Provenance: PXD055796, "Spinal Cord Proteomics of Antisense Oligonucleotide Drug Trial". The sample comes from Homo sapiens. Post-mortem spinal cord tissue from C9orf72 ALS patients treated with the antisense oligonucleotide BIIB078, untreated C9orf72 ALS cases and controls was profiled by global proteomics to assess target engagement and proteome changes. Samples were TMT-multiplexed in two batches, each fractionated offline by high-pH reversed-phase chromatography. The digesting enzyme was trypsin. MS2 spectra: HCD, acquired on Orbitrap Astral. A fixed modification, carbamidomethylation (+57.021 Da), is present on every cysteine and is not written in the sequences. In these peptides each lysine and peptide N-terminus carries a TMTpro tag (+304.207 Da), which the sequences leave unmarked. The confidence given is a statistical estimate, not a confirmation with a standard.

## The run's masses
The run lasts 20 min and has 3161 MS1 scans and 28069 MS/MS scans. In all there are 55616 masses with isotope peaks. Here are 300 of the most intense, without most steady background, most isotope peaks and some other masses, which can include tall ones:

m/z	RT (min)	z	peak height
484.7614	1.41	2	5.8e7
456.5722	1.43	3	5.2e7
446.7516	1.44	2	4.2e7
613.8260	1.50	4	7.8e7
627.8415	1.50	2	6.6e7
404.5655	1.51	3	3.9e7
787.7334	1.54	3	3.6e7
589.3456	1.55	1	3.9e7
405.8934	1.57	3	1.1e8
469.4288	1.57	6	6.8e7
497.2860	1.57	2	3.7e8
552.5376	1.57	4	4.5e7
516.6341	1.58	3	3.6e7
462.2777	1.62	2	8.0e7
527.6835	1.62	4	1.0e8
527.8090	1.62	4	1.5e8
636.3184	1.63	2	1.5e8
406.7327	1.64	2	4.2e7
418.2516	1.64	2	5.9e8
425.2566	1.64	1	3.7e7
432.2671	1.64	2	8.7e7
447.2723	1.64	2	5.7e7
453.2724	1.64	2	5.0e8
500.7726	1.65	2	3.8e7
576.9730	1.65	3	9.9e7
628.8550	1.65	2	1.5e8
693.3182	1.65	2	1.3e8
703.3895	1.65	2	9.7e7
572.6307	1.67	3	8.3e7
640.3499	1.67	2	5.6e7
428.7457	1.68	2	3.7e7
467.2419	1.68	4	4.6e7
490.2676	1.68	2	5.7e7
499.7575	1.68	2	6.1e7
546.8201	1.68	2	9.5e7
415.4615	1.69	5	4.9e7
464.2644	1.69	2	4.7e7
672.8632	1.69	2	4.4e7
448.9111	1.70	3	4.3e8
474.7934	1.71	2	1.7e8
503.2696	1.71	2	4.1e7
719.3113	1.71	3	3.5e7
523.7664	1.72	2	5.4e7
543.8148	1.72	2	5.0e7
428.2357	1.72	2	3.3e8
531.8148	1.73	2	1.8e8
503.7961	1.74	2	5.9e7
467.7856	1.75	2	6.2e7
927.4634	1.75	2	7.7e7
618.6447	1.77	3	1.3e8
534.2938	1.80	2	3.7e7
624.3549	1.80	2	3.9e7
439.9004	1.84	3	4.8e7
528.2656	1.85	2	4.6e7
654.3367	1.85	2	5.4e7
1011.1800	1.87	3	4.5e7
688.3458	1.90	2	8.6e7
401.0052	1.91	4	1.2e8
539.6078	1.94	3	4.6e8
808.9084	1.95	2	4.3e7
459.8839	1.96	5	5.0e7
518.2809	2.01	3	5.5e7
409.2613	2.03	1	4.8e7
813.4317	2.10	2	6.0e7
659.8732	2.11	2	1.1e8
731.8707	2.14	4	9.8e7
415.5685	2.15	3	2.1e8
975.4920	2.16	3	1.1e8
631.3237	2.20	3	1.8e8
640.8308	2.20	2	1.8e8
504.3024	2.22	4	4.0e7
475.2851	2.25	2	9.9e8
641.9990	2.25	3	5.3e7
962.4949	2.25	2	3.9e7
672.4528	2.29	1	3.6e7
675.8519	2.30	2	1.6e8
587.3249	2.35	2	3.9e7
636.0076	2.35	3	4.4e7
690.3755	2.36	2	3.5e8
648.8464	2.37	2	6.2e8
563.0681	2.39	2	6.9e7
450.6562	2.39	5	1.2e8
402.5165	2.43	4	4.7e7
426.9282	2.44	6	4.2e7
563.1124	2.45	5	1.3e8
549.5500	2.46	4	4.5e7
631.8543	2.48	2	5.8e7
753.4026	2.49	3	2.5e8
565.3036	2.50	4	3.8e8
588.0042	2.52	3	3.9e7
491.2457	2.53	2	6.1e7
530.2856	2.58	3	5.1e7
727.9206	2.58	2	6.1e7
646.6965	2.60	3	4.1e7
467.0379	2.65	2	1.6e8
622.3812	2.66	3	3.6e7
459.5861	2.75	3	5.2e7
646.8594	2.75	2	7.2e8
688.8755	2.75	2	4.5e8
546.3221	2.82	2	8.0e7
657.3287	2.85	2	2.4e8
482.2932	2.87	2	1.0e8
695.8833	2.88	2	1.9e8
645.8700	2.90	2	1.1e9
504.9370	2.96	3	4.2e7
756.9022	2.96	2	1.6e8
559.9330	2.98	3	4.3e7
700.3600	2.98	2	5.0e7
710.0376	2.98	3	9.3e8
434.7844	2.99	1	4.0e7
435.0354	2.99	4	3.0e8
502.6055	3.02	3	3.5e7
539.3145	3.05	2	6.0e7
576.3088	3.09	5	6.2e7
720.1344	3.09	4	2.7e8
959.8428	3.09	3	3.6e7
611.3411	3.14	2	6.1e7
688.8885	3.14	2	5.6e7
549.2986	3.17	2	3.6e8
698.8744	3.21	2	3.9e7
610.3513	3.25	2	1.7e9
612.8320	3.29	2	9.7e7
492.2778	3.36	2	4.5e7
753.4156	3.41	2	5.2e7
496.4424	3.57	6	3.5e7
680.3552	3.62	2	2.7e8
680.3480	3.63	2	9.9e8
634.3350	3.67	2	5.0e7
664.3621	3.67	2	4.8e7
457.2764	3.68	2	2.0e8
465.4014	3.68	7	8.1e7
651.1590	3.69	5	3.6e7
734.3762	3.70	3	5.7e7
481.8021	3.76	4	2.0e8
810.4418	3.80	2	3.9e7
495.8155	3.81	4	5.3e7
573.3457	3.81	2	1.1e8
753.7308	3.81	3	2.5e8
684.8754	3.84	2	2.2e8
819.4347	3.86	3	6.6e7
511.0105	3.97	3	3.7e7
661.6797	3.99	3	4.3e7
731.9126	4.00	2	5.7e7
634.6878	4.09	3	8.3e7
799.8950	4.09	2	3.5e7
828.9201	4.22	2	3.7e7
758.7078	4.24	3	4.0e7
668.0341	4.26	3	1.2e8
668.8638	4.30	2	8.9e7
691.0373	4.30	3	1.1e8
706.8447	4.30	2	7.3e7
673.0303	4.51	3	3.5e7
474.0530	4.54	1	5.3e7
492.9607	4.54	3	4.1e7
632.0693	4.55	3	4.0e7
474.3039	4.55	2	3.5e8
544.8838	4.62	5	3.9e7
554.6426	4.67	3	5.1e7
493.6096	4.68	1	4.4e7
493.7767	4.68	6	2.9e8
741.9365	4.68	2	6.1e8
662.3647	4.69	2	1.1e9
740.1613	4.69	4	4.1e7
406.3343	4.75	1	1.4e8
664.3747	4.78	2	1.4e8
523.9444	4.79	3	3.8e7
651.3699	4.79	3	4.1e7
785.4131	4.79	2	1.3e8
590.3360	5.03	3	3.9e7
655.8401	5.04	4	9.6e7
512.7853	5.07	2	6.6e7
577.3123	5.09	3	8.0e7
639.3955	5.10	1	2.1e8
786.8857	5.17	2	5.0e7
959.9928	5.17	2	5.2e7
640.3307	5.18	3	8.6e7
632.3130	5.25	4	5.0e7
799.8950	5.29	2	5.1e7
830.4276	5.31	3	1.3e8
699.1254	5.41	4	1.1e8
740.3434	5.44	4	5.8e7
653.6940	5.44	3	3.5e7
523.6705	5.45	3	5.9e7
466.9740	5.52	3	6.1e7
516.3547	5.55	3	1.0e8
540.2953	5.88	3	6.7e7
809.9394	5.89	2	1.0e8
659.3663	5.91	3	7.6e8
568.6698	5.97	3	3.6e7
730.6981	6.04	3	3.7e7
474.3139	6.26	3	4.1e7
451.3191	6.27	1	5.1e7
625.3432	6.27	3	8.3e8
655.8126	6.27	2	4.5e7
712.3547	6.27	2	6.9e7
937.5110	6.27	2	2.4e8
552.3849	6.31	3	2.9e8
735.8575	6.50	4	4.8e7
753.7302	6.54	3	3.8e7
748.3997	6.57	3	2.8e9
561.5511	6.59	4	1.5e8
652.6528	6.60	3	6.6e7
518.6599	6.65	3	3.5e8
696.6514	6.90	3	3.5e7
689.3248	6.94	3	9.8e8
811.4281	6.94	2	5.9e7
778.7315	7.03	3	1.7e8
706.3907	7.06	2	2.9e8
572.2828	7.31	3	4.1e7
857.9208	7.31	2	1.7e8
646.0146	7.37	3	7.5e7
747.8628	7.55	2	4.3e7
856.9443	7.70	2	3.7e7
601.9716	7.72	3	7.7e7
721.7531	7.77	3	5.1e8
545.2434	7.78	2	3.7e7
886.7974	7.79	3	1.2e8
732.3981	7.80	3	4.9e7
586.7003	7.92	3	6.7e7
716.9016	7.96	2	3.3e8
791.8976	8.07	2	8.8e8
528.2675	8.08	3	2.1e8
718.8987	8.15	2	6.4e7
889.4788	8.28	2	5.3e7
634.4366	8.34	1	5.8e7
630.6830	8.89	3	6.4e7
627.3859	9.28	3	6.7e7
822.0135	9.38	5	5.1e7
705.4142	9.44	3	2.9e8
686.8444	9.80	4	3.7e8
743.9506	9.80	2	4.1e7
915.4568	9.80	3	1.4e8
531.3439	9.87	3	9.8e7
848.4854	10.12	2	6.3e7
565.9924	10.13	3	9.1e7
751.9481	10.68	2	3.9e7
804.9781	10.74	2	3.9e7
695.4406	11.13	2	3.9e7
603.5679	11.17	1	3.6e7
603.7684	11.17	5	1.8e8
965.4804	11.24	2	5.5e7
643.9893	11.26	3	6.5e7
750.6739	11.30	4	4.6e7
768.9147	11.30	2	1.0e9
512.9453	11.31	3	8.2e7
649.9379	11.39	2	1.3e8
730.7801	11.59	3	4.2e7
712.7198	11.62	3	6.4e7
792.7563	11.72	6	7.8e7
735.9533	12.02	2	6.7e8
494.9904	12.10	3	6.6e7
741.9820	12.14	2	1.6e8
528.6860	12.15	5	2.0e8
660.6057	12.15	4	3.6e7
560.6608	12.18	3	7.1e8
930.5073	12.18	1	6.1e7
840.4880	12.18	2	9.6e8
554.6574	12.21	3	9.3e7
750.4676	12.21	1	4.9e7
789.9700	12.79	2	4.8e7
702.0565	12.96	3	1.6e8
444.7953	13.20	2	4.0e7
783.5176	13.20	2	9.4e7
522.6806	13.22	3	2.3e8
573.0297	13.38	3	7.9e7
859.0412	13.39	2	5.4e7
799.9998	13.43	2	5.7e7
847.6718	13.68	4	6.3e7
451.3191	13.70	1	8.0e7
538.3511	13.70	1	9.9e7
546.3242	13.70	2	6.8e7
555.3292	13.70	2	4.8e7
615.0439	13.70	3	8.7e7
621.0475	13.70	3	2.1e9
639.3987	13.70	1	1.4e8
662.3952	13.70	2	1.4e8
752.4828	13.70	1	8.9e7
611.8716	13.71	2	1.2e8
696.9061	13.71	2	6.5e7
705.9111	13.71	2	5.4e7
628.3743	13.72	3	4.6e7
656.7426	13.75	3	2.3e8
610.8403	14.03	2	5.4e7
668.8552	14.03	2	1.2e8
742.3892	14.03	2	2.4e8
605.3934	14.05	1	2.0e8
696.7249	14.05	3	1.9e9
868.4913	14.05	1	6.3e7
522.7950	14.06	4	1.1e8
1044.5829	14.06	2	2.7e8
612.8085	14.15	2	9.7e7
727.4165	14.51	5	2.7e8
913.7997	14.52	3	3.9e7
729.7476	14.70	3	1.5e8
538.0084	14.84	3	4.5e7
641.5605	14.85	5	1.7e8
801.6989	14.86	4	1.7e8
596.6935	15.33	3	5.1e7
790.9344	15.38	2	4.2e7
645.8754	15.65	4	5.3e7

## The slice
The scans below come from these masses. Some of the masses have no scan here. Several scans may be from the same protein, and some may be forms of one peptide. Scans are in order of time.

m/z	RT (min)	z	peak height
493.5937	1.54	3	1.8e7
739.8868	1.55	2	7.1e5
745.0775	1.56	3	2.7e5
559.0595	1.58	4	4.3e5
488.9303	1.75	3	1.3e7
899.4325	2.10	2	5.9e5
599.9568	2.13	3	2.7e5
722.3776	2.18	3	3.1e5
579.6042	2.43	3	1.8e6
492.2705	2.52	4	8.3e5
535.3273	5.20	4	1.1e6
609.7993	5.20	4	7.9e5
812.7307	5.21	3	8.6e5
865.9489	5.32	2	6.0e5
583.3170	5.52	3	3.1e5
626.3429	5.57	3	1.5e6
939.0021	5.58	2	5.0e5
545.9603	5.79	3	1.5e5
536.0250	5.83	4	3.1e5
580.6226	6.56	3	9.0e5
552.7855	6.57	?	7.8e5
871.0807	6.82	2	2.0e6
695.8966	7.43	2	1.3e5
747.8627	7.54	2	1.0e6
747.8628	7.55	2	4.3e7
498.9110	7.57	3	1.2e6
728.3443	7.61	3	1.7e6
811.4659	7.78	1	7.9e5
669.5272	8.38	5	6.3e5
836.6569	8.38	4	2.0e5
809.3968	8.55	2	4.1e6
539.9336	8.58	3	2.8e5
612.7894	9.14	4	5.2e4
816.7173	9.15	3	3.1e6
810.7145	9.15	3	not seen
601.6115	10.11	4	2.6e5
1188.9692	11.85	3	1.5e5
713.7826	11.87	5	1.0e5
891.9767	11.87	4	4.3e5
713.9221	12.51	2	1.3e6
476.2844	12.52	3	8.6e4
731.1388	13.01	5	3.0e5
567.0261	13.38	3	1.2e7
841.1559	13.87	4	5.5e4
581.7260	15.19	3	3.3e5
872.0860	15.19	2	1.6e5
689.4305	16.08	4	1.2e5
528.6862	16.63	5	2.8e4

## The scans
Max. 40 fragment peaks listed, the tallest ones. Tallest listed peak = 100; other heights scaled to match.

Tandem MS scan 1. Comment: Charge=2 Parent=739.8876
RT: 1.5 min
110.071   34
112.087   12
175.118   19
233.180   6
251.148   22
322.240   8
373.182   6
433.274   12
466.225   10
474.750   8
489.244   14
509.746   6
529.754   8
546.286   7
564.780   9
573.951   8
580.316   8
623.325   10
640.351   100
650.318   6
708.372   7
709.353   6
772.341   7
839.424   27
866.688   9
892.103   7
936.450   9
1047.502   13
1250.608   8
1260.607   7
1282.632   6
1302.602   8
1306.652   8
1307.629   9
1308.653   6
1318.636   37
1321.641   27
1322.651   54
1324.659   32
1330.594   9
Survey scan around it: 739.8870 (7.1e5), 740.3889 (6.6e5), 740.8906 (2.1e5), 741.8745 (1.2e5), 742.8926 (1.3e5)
Putative peptide: QYQDHLNTR
How sure: 0.90
Fragment ions: 175.118: y1, 640.351: y5, 433.274: b1, 839.424: b4, 373.182: y3-NH3, 623.325: y5-NH3, 110.071: imm(H), 112.087: imm(R-NH3)

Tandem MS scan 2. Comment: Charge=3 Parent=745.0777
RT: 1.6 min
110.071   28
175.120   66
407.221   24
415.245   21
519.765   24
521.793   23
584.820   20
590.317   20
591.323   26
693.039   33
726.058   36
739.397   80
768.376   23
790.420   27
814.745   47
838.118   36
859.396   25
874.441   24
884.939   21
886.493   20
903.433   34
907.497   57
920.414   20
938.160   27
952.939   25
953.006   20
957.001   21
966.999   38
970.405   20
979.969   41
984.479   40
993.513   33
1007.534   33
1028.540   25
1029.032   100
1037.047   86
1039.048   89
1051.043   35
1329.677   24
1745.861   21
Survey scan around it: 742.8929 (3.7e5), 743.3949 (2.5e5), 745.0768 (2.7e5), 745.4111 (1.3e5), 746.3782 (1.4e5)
Putative peptide: DGPVRPQNAEEEKR
How sure: 0.90
Fragment ions: 175.120: y1, 590.317: y7 2+, 907.497: y13 2+, 415.245: b5 2+, 584.820: b8 2+, 739.397: precursor-NH3 3+

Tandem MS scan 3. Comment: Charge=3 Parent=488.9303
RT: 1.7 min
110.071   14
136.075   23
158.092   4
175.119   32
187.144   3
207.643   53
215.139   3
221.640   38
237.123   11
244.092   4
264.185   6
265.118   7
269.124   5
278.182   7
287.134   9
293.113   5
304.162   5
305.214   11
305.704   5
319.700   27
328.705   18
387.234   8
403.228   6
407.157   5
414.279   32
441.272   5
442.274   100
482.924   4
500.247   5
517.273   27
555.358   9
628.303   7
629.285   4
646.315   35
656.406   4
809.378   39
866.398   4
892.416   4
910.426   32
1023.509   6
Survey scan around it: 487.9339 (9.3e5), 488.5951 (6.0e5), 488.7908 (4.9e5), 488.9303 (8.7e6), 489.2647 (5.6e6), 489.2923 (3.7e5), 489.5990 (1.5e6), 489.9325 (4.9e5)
Putative peptide: HLTYENVER
How sure: 0.99
Fragment ions: 175.119: y1, 304.162: y2, 403.228: y3, 517.273: y4, 646.315: y5, 809.378: y6, 910.426: y7, 1023.509: y8, 442.274: b1, 221.640: b1 2+, 555.358: b2, 278.182: b2 2+, 656.406: b3, 328.705: b3 2+, 158.092: y1-NH3, 287.134: y2-NH3, 500.247: y4-NH3, 628.303: y5-H2O, 629.285: y5-NH3, 892.416: y7-H2O, 319.700: b3-H2O 2+, 414.279: a1, 482.924: precursor-H2O 3+, 187.144: LT-CO internal, 215.139: LT internal, 237.123: TY-CO internal, 244.092: EN internal, 265.118: TY internal, 293.113: YE internal, 407.157: YEN internal, 110.071: imm(H), 136.075: imm(Y), 305.214: cleaved tag

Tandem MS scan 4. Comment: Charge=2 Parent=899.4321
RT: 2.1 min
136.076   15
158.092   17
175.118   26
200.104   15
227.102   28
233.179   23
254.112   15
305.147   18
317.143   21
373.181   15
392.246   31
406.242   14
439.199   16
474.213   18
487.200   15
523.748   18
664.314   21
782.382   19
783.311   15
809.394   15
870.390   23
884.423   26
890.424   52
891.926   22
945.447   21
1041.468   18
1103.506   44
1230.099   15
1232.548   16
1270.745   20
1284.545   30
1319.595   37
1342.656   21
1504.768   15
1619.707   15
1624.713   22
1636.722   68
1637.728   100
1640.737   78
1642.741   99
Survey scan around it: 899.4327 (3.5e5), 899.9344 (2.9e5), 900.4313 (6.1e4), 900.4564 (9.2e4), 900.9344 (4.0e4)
Putative peptide: SSSESYTQSFQSR
How sure: 0.99
Fragment ions: 175.118: y1, 1103.506: y9, 1232.548: y10, 1319.595: y11, 392.246: b1, 782.382: b5, 945.447: b6, 158.092: y1-NH3, 373.181: y3-NH3, 890.424: precursor-H2O 2+, 317.143: TQS internal, 136.076: imm(Y)

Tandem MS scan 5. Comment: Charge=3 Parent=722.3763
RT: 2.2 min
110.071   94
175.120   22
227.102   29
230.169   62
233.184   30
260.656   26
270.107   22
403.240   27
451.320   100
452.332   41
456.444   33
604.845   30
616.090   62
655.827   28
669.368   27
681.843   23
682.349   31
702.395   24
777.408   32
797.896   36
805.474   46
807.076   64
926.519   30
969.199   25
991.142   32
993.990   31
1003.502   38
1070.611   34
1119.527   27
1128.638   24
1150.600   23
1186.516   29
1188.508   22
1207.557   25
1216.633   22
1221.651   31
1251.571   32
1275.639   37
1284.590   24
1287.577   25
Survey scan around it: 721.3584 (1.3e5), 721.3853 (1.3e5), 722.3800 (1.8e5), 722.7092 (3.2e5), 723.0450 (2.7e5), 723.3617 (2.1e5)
Putative peptide: ESQQLMDSHPEQK
How sure: 0.90
Fragment ions: 451.320: y1, 805.474: y4, 403.240: y4 2+, 1275.639: y8, 777.408: b4, 1119.527: b7-NH3, 110.071: imm(H)

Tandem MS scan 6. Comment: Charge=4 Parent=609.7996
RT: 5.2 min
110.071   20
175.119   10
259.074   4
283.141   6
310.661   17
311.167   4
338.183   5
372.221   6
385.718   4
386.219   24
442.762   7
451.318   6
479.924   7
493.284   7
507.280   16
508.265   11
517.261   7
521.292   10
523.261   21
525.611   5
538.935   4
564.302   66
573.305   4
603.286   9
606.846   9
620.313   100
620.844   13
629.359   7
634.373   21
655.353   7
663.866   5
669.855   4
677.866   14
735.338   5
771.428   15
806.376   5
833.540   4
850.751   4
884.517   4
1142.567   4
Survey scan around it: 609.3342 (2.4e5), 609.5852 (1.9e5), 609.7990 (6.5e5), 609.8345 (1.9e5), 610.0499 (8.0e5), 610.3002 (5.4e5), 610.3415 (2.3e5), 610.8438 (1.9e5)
Putative peptide: SELHIENLNM[Oxidation]EADPGQYR
How sure: 0.99
Fragment ions: 175.119: y1, 338.183: y2, 523.261: y4, 620.313: y5, 310.661: y5 2+, 735.338: y6, 806.376: y7, 521.292: b2, 634.373: b3, 771.428: b4, 386.219: b4 2+, 884.517: b5, 442.762: b5 2+, 507.280: b6 2+, 564.302: b7 2+, 620.844: b8 2+, 677.866: b9 2+, 603.286: y5-NH3, 283.141: PGQ internal, 110.071: imm(H)

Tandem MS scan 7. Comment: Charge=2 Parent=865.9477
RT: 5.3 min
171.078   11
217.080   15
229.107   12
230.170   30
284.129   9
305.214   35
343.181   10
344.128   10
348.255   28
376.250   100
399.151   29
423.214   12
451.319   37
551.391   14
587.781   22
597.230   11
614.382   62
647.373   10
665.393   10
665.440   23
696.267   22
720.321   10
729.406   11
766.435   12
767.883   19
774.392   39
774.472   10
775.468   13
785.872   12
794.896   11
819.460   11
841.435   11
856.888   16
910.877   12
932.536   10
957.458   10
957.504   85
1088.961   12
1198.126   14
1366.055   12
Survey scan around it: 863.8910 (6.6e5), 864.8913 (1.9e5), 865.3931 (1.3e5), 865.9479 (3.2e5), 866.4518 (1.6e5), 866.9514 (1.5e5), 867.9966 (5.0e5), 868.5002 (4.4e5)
Putative peptide: APGEDPMDYK
How sure: 0.99
Fragment ions: 451.319: y1, 614.382: y2, 729.406: y3, 957.504: y5, 376.250: b1, 774.392: b5, 348.255: a1, 344.128: DPM internal, 399.151: PGED internal, 305.214: cleaved tag

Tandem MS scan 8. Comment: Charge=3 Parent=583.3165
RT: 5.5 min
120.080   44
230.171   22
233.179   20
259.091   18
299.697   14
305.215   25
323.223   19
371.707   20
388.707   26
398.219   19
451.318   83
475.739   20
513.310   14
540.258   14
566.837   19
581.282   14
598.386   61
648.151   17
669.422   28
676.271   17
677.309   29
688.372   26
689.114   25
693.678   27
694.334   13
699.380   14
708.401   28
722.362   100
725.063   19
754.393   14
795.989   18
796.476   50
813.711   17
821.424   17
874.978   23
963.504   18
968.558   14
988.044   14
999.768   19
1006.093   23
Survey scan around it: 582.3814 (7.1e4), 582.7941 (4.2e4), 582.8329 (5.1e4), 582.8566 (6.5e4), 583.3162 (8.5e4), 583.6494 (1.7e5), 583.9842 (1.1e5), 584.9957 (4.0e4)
Putative peptide: DSTNVEEAFK
How sure: 0.99
Fragment ions: 451.318: y1, 598.386: y2, 299.697: y2 2+, 669.422: y3, 722.362: b4, 821.424: b5, 120.080: imm(F), 305.215: cleaved tag

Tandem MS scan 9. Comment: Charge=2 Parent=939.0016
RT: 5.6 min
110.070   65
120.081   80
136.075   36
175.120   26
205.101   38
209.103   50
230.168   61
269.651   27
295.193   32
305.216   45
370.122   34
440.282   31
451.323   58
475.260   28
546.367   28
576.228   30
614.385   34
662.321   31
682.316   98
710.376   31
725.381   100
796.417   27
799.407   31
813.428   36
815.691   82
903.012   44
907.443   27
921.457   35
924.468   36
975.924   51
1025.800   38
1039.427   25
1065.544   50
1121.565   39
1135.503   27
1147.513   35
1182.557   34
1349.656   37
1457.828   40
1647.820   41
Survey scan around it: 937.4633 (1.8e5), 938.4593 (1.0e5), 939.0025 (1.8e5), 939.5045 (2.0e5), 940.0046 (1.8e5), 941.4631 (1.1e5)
Putative peptide: YQEAQEEIMK
How sure: 0.99
Fragment ions: 451.323: y1, 725.381: b3, 796.417: b4, 924.468: b5, 1182.557: b7, 907.443: b5-NH3, 440.282: a1, 136.075: imm(Y), 305.216: cleaved tag

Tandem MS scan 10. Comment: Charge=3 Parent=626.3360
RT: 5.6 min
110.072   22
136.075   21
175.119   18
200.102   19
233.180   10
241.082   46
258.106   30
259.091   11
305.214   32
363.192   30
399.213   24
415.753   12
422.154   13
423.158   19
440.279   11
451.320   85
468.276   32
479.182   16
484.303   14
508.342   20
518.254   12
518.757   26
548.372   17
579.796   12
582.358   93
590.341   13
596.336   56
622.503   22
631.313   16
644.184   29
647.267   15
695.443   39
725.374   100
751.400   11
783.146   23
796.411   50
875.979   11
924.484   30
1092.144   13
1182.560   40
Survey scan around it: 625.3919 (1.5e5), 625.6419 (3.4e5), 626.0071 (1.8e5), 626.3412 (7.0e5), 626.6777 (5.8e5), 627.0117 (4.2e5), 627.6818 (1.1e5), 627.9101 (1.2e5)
Same neutral mass as scan 9, in a different charge state and at about the same time. Recurring here: scan 9's b3, b4, b5, b7 and y1.
Putative peptide: YQEAQEEIMK
How sure: 0.99
Fragment ions: 451.320: y1, 582.358: y2, 695.443: y3, 468.276: b1, 596.336: b2, 725.374: b3, 796.411: b4, 924.484: b5, 1182.560: b7, 440.279: a1, 200.102: AQ internal, 241.082: EE-H2O internal, 258.106: QE internal, 259.091: EE internal, 136.075: imm(Y), 305.214: cleaved tag

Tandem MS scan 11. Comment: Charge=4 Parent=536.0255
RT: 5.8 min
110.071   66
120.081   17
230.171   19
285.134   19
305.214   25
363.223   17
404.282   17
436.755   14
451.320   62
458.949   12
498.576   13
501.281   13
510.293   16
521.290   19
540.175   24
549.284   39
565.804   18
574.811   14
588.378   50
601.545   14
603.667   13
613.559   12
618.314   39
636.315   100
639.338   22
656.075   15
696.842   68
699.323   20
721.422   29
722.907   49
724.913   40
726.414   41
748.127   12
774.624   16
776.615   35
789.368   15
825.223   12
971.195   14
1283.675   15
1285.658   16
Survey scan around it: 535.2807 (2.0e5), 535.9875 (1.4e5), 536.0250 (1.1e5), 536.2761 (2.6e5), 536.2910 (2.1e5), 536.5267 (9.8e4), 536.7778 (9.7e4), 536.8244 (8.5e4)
Putative peptide: EDSLDEEFFHHK
How sure: 0.99
Fragment ions: 451.320: y1, 588.378: y2, 363.223: y3 2+, 436.755: y4 2+, 510.293: y5 2+, 574.811: y6 2+, 639.338: y7 2+, 696.842: y8 2+, 549.284: b2, 636.315: b3, 565.804: y6-H2O 2+, 521.290: a2, 285.134: FH internal, 110.071: imm(H), 120.081: imm(F), 305.214: cleaved tag

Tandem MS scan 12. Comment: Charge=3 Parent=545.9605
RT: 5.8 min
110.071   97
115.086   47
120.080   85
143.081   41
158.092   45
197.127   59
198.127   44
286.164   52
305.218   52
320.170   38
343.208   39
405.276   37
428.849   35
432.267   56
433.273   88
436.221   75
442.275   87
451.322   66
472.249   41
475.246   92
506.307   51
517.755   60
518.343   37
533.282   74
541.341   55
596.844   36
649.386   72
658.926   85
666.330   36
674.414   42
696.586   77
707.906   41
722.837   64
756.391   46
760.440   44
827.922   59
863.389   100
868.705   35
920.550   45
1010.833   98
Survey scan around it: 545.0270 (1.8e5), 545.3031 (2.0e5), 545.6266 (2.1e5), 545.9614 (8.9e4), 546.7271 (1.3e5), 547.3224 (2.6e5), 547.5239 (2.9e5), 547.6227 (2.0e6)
Putative peptide: QIQVFEDEPAR
How sure: 0.99
Fragment ions: 343.208: y3, 472.249: y4, 863.389: y7, 433.273: b1, 674.414: b3, 920.550: b5, 158.092: y1-NH3, 405.276: a1, 120.080: imm(F)

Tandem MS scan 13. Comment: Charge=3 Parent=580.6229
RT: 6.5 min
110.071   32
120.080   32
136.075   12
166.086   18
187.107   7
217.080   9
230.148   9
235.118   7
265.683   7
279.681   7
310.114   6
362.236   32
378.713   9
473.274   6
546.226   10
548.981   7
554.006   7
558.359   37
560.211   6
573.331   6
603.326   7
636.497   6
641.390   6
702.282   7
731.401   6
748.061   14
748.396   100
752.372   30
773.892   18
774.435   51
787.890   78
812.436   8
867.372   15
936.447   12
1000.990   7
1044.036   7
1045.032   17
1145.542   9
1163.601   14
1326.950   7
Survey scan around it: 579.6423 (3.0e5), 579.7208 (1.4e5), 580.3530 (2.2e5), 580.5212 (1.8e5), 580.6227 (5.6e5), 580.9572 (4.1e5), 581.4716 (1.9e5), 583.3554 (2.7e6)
Putative peptide: GPVTDVAYSHDGAF
How sure: 0.99
Fragment ions: 166.086: y1, 546.226: y5, 867.372: y8, 362.236: b1, 558.359: b3, 774.435: b5, 752.372: b12 2+, 787.890: b13 2+, 641.390: b4-H2O, 217.080: TD internal, 310.114: HDG internal, 110.071: imm(H), 120.080: imm(F), 136.075: imm(Y)

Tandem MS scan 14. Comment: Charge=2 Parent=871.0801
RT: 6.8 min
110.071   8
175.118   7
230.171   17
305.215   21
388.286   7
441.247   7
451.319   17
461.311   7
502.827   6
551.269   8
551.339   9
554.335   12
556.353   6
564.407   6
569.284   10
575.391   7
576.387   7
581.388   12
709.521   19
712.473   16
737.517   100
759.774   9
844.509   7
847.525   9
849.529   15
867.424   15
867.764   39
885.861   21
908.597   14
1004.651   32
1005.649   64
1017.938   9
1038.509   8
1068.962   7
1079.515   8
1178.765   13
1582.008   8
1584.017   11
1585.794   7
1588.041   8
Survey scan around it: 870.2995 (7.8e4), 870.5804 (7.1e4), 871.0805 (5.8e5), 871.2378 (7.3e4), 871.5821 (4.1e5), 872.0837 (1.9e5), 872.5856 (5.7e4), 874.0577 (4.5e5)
Putative peptide: KPPVFLK
How sure: 0.80
Fragment ions: 451.319: y1, 564.407: y2, 1004.651: y6, 502.827: y6 2+, 737.517: b1, 709.521: a1, 441.247: PPVF internal, 554.335: PPVFL internal, 305.215: cleaved tag

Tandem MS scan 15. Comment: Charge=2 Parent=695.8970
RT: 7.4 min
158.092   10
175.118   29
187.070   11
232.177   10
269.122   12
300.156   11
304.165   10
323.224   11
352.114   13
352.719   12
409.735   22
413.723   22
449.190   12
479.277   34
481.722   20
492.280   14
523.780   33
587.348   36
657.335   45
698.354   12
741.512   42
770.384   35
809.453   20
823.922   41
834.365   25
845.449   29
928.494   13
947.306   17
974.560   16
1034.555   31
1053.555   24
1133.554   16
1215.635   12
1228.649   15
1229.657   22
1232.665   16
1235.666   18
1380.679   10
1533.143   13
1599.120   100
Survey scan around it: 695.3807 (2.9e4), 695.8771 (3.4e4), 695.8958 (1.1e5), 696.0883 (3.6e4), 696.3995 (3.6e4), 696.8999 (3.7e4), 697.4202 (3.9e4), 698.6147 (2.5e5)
Putative peptide: EQLEGLLER
How sure: 0.99
Fragment ions: 175.118: y1, 304.165: y2, 479.277: y8 2+, 974.560: b6, 158.092: y1-NH3

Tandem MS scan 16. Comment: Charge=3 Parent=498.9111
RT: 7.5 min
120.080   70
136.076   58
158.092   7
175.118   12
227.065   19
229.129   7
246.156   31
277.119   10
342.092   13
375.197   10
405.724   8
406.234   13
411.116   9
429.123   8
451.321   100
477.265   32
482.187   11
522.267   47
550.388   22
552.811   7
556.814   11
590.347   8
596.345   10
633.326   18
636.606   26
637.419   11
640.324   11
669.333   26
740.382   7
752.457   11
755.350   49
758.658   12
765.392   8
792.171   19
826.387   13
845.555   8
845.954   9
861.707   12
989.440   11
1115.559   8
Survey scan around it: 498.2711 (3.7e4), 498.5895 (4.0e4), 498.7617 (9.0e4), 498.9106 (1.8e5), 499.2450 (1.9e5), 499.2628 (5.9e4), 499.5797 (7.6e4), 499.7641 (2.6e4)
Putative peptide: GDYDAFFEAR
How sure: 0.99
Fragment ions: 175.118: y1, 246.156: y2, 375.197: y3, 522.267: y4, 669.333: y5, 477.265: b2, 640.324: b3, 755.350: b4, 826.387: b5, 158.092: y1-NH3, 229.129: y2-NH3, 277.119: FE internal, 120.080: imm(F), 136.076: imm(Y)

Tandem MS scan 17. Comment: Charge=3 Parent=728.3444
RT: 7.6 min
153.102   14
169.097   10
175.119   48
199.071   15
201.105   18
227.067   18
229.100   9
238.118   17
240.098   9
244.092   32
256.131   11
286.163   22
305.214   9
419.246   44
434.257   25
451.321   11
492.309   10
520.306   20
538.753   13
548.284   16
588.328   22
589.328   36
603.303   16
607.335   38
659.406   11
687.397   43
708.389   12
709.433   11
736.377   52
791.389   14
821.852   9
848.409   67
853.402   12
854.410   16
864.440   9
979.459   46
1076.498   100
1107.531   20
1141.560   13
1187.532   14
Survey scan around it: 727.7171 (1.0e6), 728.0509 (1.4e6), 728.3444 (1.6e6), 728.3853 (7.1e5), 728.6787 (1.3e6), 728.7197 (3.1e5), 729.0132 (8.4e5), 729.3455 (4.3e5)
Putative peptide: NTSEQDQPMGGWEMIR
How sure: 0.99
Fragment ions: 175.119: y1, 419.246: y3, 548.284: y4, 791.389: y6, 848.409: y7, 1076.498: y9, 538.753: y9 2+, 520.306: b2, 607.335: b3, 736.377: b4, 864.440: b5, 979.459: b6, 1107.531: b7, 589.328: b3-H2O, 1187.532: b8-NH3, 492.309: a2, 708.389: a4, 201.105: PM-CO internal, 229.100: PM internal, 244.092: QD internal, 305.214: cleaved tag

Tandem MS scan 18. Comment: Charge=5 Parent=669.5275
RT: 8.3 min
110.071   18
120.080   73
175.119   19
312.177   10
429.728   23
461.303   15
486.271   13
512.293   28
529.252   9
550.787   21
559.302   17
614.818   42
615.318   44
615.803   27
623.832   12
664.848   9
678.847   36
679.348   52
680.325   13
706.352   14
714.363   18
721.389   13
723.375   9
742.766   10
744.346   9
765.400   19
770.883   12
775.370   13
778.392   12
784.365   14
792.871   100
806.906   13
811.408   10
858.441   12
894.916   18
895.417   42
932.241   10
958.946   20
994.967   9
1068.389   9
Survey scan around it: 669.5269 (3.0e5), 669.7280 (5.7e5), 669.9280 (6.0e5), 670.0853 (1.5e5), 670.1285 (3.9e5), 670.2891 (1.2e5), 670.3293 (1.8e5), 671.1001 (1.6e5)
Putative peptide: GVMEHLEQQAQGFPEEFRDSPDVTHR
How sure: 0.99
Fragment ions: 175.119: y1, 312.177: y2, 512.293: y4, 811.408: y7, 744.346: y12 2+, 792.871: y13 2+, 894.916: y15 2+, 958.946: y16 2+, 461.303: b2, 721.389: b4, 858.441: b5, 429.728: b5 2+, 486.271: b6 2+, 550.787: b7 2+, 614.818: b8 2+, 678.847: b9 2+, 714.363: b10 2+, 778.392: b11 2+, 806.906: b12 2+, 784.365: y13-NH3 2+, 110.071: imm(H), 120.080: imm(F), 615.318: b8 2+ isotope, 679.348: b9 2+ isotope

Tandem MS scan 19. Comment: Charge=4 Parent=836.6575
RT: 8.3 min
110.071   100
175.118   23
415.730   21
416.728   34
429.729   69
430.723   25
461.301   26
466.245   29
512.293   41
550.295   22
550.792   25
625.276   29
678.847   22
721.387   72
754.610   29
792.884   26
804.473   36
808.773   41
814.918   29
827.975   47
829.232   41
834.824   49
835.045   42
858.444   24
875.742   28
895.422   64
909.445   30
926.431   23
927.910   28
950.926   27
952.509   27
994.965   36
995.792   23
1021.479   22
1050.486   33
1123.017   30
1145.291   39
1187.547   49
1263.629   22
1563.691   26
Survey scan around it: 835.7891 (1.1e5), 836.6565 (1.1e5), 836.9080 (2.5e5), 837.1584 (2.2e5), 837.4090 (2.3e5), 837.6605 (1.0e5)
Same neutral mass as scan 18, in a different charge state and at about the same time. Recurring here: scan 18's b2, b4, b5, b5 2+, b7 2+, b9 2+, y1 and y4.
Putative peptide: GVMEHLEQQAQGFPEEFRDSPDVTHR
How sure: 0.90
Fragment ions: 175.118: y1, 512.293: y4, 926.431: y8, 461.301: b2, 721.387: b4, 858.444: b5, 429.729: b5 2+, 550.792: b7 2+, 678.847: b9 2+, 110.071: imm(H)

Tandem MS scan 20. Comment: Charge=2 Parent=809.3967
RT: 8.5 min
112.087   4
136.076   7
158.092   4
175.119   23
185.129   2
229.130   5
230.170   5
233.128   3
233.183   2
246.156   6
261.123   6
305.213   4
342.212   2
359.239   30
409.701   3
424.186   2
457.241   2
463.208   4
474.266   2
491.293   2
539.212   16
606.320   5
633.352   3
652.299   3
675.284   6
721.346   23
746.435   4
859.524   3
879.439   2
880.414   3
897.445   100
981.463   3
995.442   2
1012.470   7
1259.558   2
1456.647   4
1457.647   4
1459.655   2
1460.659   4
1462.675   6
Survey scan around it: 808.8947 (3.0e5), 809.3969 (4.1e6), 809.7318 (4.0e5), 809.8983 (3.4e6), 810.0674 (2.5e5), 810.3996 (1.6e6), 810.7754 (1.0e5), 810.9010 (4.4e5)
Putative peptide: WDDPYYDIAR
How sure: 0.99
Fragment ions: 175.119: y1, 246.156: y2, 359.239: y3, 474.266: y4, 897.445: y7, 1012.470: y8, 491.293: b1, 606.320: b2, 721.346: b3, 981.463: b5, 1259.558: b7, 158.092: y1-NH3, 229.130: y2-NH3, 342.212: y3-NH3, 457.241: y4-NH3, 879.439: y7-H2O, 880.414: y7-NH3, 995.442: y8-NH3, 185.129: IA internal, 233.128: PY-CO internal, 261.123: PY internal, 424.186: PYY internal, 539.212: DPYY internal, 652.299: PYYDI internal, 112.087: imm(R-NH3), 136.076: imm(Y), 305.213: cleaved tag

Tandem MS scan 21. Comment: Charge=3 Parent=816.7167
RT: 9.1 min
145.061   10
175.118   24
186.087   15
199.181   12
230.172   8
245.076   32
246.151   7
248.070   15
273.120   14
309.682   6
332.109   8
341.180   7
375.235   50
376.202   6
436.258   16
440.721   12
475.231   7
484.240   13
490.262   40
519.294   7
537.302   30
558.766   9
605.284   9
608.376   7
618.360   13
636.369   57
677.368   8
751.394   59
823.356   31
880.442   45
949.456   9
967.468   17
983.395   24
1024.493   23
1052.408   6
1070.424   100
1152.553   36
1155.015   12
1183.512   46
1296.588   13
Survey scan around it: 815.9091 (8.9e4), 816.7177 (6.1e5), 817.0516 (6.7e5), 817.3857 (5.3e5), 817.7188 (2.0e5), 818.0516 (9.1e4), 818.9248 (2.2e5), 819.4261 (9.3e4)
Putative peptide: MTVDESGQLISCSMDDTVR
How sure: 0.99
Fragment ions: 175.118: y1, 375.235: y3, 490.262: y4, 605.284: y5, 823.356: y7, 983.395: y8, 1070.424: y9, 1183.512: y10, 1296.588: y11, 436.258: b1, 537.302: b2, 636.369: b3, 751.394: b4, 880.442: b5, 967.468: b6, 1024.493: b7, 1152.553: b8, 1052.408: y9-H2O, 519.294: b2-H2O, 618.360: b3-H2O, 949.456: b6-H2O, 608.376: a3, 145.061: SG internal, 186.087: GQ internal, 245.076: DE internal, 248.070: SC internal, 273.120: SGQ internal, 332.109: DES internal

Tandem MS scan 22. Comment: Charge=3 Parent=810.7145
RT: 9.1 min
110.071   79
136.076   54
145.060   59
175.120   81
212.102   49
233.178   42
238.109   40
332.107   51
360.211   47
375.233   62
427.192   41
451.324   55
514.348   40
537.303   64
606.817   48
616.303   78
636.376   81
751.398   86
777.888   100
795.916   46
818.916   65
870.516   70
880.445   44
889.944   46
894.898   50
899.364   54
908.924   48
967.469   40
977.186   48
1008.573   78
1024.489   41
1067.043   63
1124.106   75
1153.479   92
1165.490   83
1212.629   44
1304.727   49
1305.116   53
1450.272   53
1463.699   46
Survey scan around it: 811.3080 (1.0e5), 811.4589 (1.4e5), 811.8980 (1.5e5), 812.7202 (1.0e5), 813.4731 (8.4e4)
Putative peptide: MTVDESGQLIS[Dehydrated]CSMDDTVR
How sure: 0.25
Close rivals: MTVDESGQLISCS[Dehydrated]MDDTVR [0.25]; MTVDESGQLISCSMD[Dehydrated]DTVR [0.15]; MTVDESGQLISCSMDD[Dehydrated]TVR [0.15]
Fragment ions, assuming the first: 175.120: y1, 375.233: y3, 1165.490: y10, 537.303: b2, 636.376: b3, 751.398: b4, 880.445: b5, 967.469: b6, 1024.489: b7, 332.107: DES internal

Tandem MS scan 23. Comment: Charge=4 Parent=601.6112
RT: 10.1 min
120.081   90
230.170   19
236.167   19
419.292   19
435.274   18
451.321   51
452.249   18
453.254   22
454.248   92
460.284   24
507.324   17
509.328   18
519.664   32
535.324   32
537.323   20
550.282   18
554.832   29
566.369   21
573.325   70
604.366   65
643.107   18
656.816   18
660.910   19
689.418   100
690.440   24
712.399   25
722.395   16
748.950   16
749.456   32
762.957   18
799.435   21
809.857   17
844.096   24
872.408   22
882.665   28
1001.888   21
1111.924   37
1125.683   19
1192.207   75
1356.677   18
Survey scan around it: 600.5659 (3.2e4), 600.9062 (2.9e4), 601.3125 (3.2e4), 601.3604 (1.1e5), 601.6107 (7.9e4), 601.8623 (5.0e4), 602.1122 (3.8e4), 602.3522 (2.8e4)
Putative peptide: KQQDVLGFLEANK with an M+1 precursor
How sure: 0.99
Fragment ions: 451.321: y1, 554.832: b4 2+, 604.366: b5 2+, 660.910: b6 2+, 689.418: b7 2+, 762.957: b8 2+, 120.081: imm(F)

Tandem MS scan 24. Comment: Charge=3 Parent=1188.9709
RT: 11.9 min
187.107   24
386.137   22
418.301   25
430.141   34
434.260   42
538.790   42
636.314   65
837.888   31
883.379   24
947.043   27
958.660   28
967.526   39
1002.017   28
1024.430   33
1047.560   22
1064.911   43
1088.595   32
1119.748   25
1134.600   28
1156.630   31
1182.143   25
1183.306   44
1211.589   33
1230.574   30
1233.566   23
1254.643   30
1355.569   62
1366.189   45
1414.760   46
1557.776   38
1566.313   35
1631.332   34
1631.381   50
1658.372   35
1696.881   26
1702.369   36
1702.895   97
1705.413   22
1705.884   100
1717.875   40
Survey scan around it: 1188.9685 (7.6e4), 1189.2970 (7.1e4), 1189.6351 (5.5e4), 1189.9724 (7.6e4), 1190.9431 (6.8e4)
Putative peptide: ESDTPLQQVSIEEILEEQRVEQQTK
How sure: 0.90
Fragment ions: 967.526: y13 2+, 1088.595: y15 2+, 1414.760: y21 2+, 1566.313: y24 2+, 434.260: b1, 636.314: b3, 1557.776: b24 2+, 1183.306: precursor-NH3 3+

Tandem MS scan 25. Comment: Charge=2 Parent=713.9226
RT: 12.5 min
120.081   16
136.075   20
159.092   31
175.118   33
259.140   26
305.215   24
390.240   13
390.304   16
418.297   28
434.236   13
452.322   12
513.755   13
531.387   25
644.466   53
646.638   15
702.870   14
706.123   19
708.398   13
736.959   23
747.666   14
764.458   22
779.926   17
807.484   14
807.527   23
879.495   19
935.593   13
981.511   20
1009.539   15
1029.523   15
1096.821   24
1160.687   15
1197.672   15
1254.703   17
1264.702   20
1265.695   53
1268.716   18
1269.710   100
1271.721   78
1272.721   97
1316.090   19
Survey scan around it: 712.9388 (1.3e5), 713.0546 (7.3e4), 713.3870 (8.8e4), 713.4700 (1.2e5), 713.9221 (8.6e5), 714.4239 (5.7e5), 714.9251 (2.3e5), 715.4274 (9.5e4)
Putative peptide: LLIYWASTR
How sure: 0.98
Fragment ions: 175.118: y1, 434.236: y4, 1009.539: y8, 418.297: b1, 531.387: b2, 644.466: b3, 807.527: b4, 259.140: y2-NH3, 390.304: a1, 390.240: LIY internal, 136.075: imm(Y), 159.092: imm(W), 305.215: cleaved tag

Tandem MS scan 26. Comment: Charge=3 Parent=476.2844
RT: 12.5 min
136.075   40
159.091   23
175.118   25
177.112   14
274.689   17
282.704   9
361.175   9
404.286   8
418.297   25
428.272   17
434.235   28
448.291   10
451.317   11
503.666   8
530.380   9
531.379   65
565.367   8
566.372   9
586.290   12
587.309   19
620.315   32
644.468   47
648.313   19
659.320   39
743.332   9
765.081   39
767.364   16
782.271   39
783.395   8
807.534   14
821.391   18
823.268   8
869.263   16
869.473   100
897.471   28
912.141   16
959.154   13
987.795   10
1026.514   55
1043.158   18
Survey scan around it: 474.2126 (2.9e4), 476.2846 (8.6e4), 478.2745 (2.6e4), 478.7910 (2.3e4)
The same neutral mass as scan 25, at another charge and at about the same time. Recurring here: scan 25's b1, b2, b3, b4, y1 and y4.
Putative peptide: LLIYWASTR
How sure: 0.98
Fragment ions: 175.118: y1, 434.235: y4, 620.315: y5, 418.297: b1, 531.379: b2, 644.468: b3, 807.534: b4, 136.075: imm(Y), 159.091: imm(W)

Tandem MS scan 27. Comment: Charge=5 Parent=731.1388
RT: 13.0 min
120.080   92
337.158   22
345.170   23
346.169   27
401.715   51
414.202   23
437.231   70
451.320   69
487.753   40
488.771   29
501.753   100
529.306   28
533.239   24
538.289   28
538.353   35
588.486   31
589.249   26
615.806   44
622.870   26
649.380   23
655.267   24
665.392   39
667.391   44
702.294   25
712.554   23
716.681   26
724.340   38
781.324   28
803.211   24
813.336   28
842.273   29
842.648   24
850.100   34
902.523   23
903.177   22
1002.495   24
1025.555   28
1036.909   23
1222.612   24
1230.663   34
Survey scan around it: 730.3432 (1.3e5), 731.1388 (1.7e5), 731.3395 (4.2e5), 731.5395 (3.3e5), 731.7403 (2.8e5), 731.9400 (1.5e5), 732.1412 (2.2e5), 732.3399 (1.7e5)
Putative peptide: no confident match

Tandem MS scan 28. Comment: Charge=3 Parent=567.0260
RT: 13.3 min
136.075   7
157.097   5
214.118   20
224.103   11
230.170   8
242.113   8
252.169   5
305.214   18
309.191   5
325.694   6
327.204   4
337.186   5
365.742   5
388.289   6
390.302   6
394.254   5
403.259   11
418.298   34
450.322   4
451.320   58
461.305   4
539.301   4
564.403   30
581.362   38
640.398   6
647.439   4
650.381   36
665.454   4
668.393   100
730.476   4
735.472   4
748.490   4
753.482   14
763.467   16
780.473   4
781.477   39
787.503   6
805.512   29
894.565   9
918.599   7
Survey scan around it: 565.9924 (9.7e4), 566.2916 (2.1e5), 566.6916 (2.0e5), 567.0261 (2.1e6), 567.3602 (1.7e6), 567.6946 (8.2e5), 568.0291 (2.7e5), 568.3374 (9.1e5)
Putative peptide: LYSILGT[Dehydrated]TLK
How sure: 0.80
Close rivals: LYSILGTT[Dehydrated]LK [0.10]
Fragment ions, assuming the first: 451.320: y1, 564.403: y2, 665.454: y3, 748.490: y4, 805.512: y5, 403.259: y5 2+, 918.599: y6, 418.298: b1, 581.362: b2, 668.393: b3, 781.477: b4, 894.565: b5, 647.439: y3-H2O, 730.476: y4-H2O, 365.742: y4-H2O 2+, 787.503: y5-H2O, 394.254: y5-H2O 2+, 650.381: b3-H2O, 763.467: b4-H2O, 390.302: a1, 640.398: a3, 753.482: a4, 224.103: GT[Dehydrated]T-H2O internal, 242.113: GT[Dehydrated]T internal, 136.075: imm(Y), 305.214: cleaved tag

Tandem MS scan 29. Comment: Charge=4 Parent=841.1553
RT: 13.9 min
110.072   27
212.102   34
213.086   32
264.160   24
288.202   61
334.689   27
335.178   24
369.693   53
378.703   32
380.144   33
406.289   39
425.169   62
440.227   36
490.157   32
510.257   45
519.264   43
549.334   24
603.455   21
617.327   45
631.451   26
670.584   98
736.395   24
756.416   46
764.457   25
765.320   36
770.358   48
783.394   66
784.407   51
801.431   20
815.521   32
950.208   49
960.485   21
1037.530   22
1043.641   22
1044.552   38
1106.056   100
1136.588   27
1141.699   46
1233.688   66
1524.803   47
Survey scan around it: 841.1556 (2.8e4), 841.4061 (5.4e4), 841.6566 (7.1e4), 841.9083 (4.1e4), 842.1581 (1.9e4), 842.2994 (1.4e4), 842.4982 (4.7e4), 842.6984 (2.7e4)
Putative peptide: SYNNIFTTSNEEPDPDPVQELTYDLR
How sure: 0.60
Fragment ions: 288.202: y2, 1037.530: y8, 519.264: y8 2+, 1136.588: y9, 617.327: y10 2+, 783.394: b4, 510.257: y8-H2O 2+

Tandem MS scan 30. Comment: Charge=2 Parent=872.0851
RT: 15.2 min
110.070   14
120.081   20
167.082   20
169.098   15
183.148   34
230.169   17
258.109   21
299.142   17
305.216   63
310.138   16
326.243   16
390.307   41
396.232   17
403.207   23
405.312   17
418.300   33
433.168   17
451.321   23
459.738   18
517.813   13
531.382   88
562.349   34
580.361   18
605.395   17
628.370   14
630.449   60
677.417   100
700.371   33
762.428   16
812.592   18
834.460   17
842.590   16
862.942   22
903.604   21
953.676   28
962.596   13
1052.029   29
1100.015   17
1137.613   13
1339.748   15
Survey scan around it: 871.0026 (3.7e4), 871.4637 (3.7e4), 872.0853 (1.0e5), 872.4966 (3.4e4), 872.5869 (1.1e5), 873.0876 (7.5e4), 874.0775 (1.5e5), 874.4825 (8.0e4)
Putative peptide: LLVPILLPEK
How sure: 0.99
Fragment ions: 451.321: y1, 580.361: y2, 677.417: y3, 418.300: b1, 531.382: b2, 630.449: b3, 953.676: b6, 562.349: y2-H2O, 390.307: a1, 305.216: cleaved tag

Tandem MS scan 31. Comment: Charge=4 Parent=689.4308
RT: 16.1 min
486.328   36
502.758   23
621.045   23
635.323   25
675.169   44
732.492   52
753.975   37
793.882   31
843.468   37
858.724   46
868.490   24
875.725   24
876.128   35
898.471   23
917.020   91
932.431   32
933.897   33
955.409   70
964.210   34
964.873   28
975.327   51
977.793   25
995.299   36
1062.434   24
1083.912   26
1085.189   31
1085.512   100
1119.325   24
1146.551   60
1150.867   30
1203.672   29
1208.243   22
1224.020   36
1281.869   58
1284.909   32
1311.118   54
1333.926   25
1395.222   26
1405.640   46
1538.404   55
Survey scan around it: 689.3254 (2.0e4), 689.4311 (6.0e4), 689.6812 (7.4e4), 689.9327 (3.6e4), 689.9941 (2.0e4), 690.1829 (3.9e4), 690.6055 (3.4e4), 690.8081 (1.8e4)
Putative peptide: ELVLVIGTGISAAVAPQVPALK
How sure: 0.60
Fragment ions: 732.492: y4

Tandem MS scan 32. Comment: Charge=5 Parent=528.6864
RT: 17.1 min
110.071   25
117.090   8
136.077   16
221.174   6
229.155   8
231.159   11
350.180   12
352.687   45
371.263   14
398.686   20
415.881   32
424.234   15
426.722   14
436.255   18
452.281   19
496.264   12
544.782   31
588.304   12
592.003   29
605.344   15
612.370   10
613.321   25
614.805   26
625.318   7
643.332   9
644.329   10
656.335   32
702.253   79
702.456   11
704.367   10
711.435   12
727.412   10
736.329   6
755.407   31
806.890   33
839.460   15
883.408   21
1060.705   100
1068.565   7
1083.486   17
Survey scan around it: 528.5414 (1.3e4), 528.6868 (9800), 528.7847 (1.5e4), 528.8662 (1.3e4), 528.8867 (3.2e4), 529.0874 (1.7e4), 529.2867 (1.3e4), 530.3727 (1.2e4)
Putative peptide: unassigned

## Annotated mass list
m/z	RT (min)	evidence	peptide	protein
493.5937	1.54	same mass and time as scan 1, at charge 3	QYQDHLNTR	SPTB
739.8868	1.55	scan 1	QYQDHLNTR	SPTB
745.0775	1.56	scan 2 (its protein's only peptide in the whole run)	DGPVRPQNAEEEKR	SLC39A7 (rests on one peptide)
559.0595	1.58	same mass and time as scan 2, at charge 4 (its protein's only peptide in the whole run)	DGPVRPQNAEEEKR	SLC39A7 (rests on one peptide)
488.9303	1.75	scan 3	HLTYENVER	RAB11B (or a close relative)
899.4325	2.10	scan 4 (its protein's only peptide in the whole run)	SSSESYTQSFQSR	PI4K2A (rests on one peptide)
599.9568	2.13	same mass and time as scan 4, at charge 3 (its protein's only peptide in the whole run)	SSSESYTQSFQSR	PI4K2A (rests on one peptide)
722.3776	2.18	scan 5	ESQQLMDSHPEQK	SPTB
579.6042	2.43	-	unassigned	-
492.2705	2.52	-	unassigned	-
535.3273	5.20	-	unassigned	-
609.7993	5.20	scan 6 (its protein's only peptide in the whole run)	SELHIENLNM[Oxidation]EADPGQYR	BSG (rests on one peptide)
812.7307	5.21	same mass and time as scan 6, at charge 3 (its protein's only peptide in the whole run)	SELHIENLNM[Oxidation]EADPGQYR	BSG (rests on one peptide)
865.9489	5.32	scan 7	APGEDPMDYK	AKT2
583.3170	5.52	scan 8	DSTNVEEAFK	RAB11B
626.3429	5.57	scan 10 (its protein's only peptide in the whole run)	YQEAQEEIMK	RAI14 (rests on one peptide)
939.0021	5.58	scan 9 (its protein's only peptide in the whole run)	YQEAQEEIMK	RAI14 (rests on one peptide)
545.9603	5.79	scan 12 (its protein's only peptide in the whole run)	QIQVFEDEPAR	IL1RAP (rests on one peptide)
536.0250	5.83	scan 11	EDSLDEEFFHHK	MIA3
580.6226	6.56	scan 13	GPVTDVAYSHDGAF	WDR1
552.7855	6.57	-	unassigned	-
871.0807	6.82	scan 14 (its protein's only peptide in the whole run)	KPPVFLK (uncertain)	FAHD2B (or a close relative), if the peptide is right (rests on one peptide)
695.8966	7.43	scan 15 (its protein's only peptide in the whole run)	EQLEGLLER	DHX16 (rests on one peptide)
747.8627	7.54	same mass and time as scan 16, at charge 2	GDYDAFFEAR	SH3BGRL
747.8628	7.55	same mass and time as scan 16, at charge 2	GDYDAFFEAR	SH3BGRL
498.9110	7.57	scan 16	GDYDAFFEAR	SH3BGRL
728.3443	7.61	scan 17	NTSEQDQPMGGWEMIR	LMNB1
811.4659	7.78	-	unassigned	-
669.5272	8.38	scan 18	GVMEHLEQQAQGFPEEFRDSPDVTHR	SPTB
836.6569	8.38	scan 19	GVMEHLEQQAQGFPEEFRDSPDVTHR	SPTB
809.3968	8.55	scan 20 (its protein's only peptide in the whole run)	WDDPYYDIAR	ARHGAP1 (rests on one peptide)
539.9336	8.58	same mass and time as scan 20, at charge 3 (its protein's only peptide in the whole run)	WDDPYYDIAR	ARHGAP1 (rests on one peptide)
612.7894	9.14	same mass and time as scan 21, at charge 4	MTVDESGQLISCSMDDTVR	WDR1
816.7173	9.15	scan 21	MTVDESGQLISCSMDDTVR	WDR1
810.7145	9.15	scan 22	MTVDESGQLIS[Dehydrated]CSMDDTVR (site uncertain)	WDR1
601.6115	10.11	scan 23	KQQDVLGFLEANK with an M+1 precursor	SH3BGRL
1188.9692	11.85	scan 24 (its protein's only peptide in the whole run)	ESDTPLQQVSIEEILEEQRVEQQTK	LSM1 (rests on one peptide)
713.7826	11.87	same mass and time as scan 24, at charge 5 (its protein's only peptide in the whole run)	ESDTPLQQVSIEEILEEQRVEQQTK	LSM1 (rests on one peptide)
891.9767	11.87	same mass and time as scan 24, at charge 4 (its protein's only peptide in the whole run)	ESDTPLQQVSIEEILEEQRVEQQTK	LSM1 (rests on one peptide)
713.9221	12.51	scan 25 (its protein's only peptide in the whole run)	LLIYWASTR	IGKV4-1 (rests on one peptide)
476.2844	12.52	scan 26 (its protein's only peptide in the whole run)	LLIYWASTR	IGKV4-1 (rests on one peptide)
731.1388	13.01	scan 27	unassigned	-
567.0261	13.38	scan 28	LYSILGT[Dehydrated]TLK (site uncertain)	WDR1
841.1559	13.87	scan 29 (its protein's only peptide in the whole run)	SYNNIFTTSNEEPDPDPVQELTYDLR (uncertain)	WDR11, if the peptide is right (rests on one peptide)
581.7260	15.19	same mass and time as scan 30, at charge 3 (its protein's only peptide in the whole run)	LLVPILLPEK	MPDU1 (rests on one peptide)
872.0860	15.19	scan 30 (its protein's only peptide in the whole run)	LLVPILLPEK	MPDU1 (rests on one peptide)
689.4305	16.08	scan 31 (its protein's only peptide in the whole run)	ELVLVIGTGISAAVAPQVPALK (uncertain)	FAM118B, if the peptide is right (rests on one peptide)
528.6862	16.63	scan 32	unassigned	-

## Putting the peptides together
- Scans 1, 5, 18 and 19: 3 peptides of Spectrin beta chain, erythrocytic (SPTB, P11277). These scans cover residues 797-822, 927-935 and 1017-1029 of its 2137 residues.
- Scans 3 and 8: 2 peptides of Ras-related protein Rab-11B (RAB11B, Q15907). These scans cover residues 96-104 and 157-166 of its 218 residues. 1 of the peptides could also come from a close relative.
- Scans 13, 21, 22 and 28: 3 peptides of WD repeat-containing protein 1 (WDR1, O75083). These scans cover residues 371-389, 471-480 and 490-503 of its 606 residues.
- Scans 16 and 23: 2 peptides of Adapter SH3BGRL (SH3BGRL, O75368). These scans cover residues 19-31 and 77-86 of its 114 residues.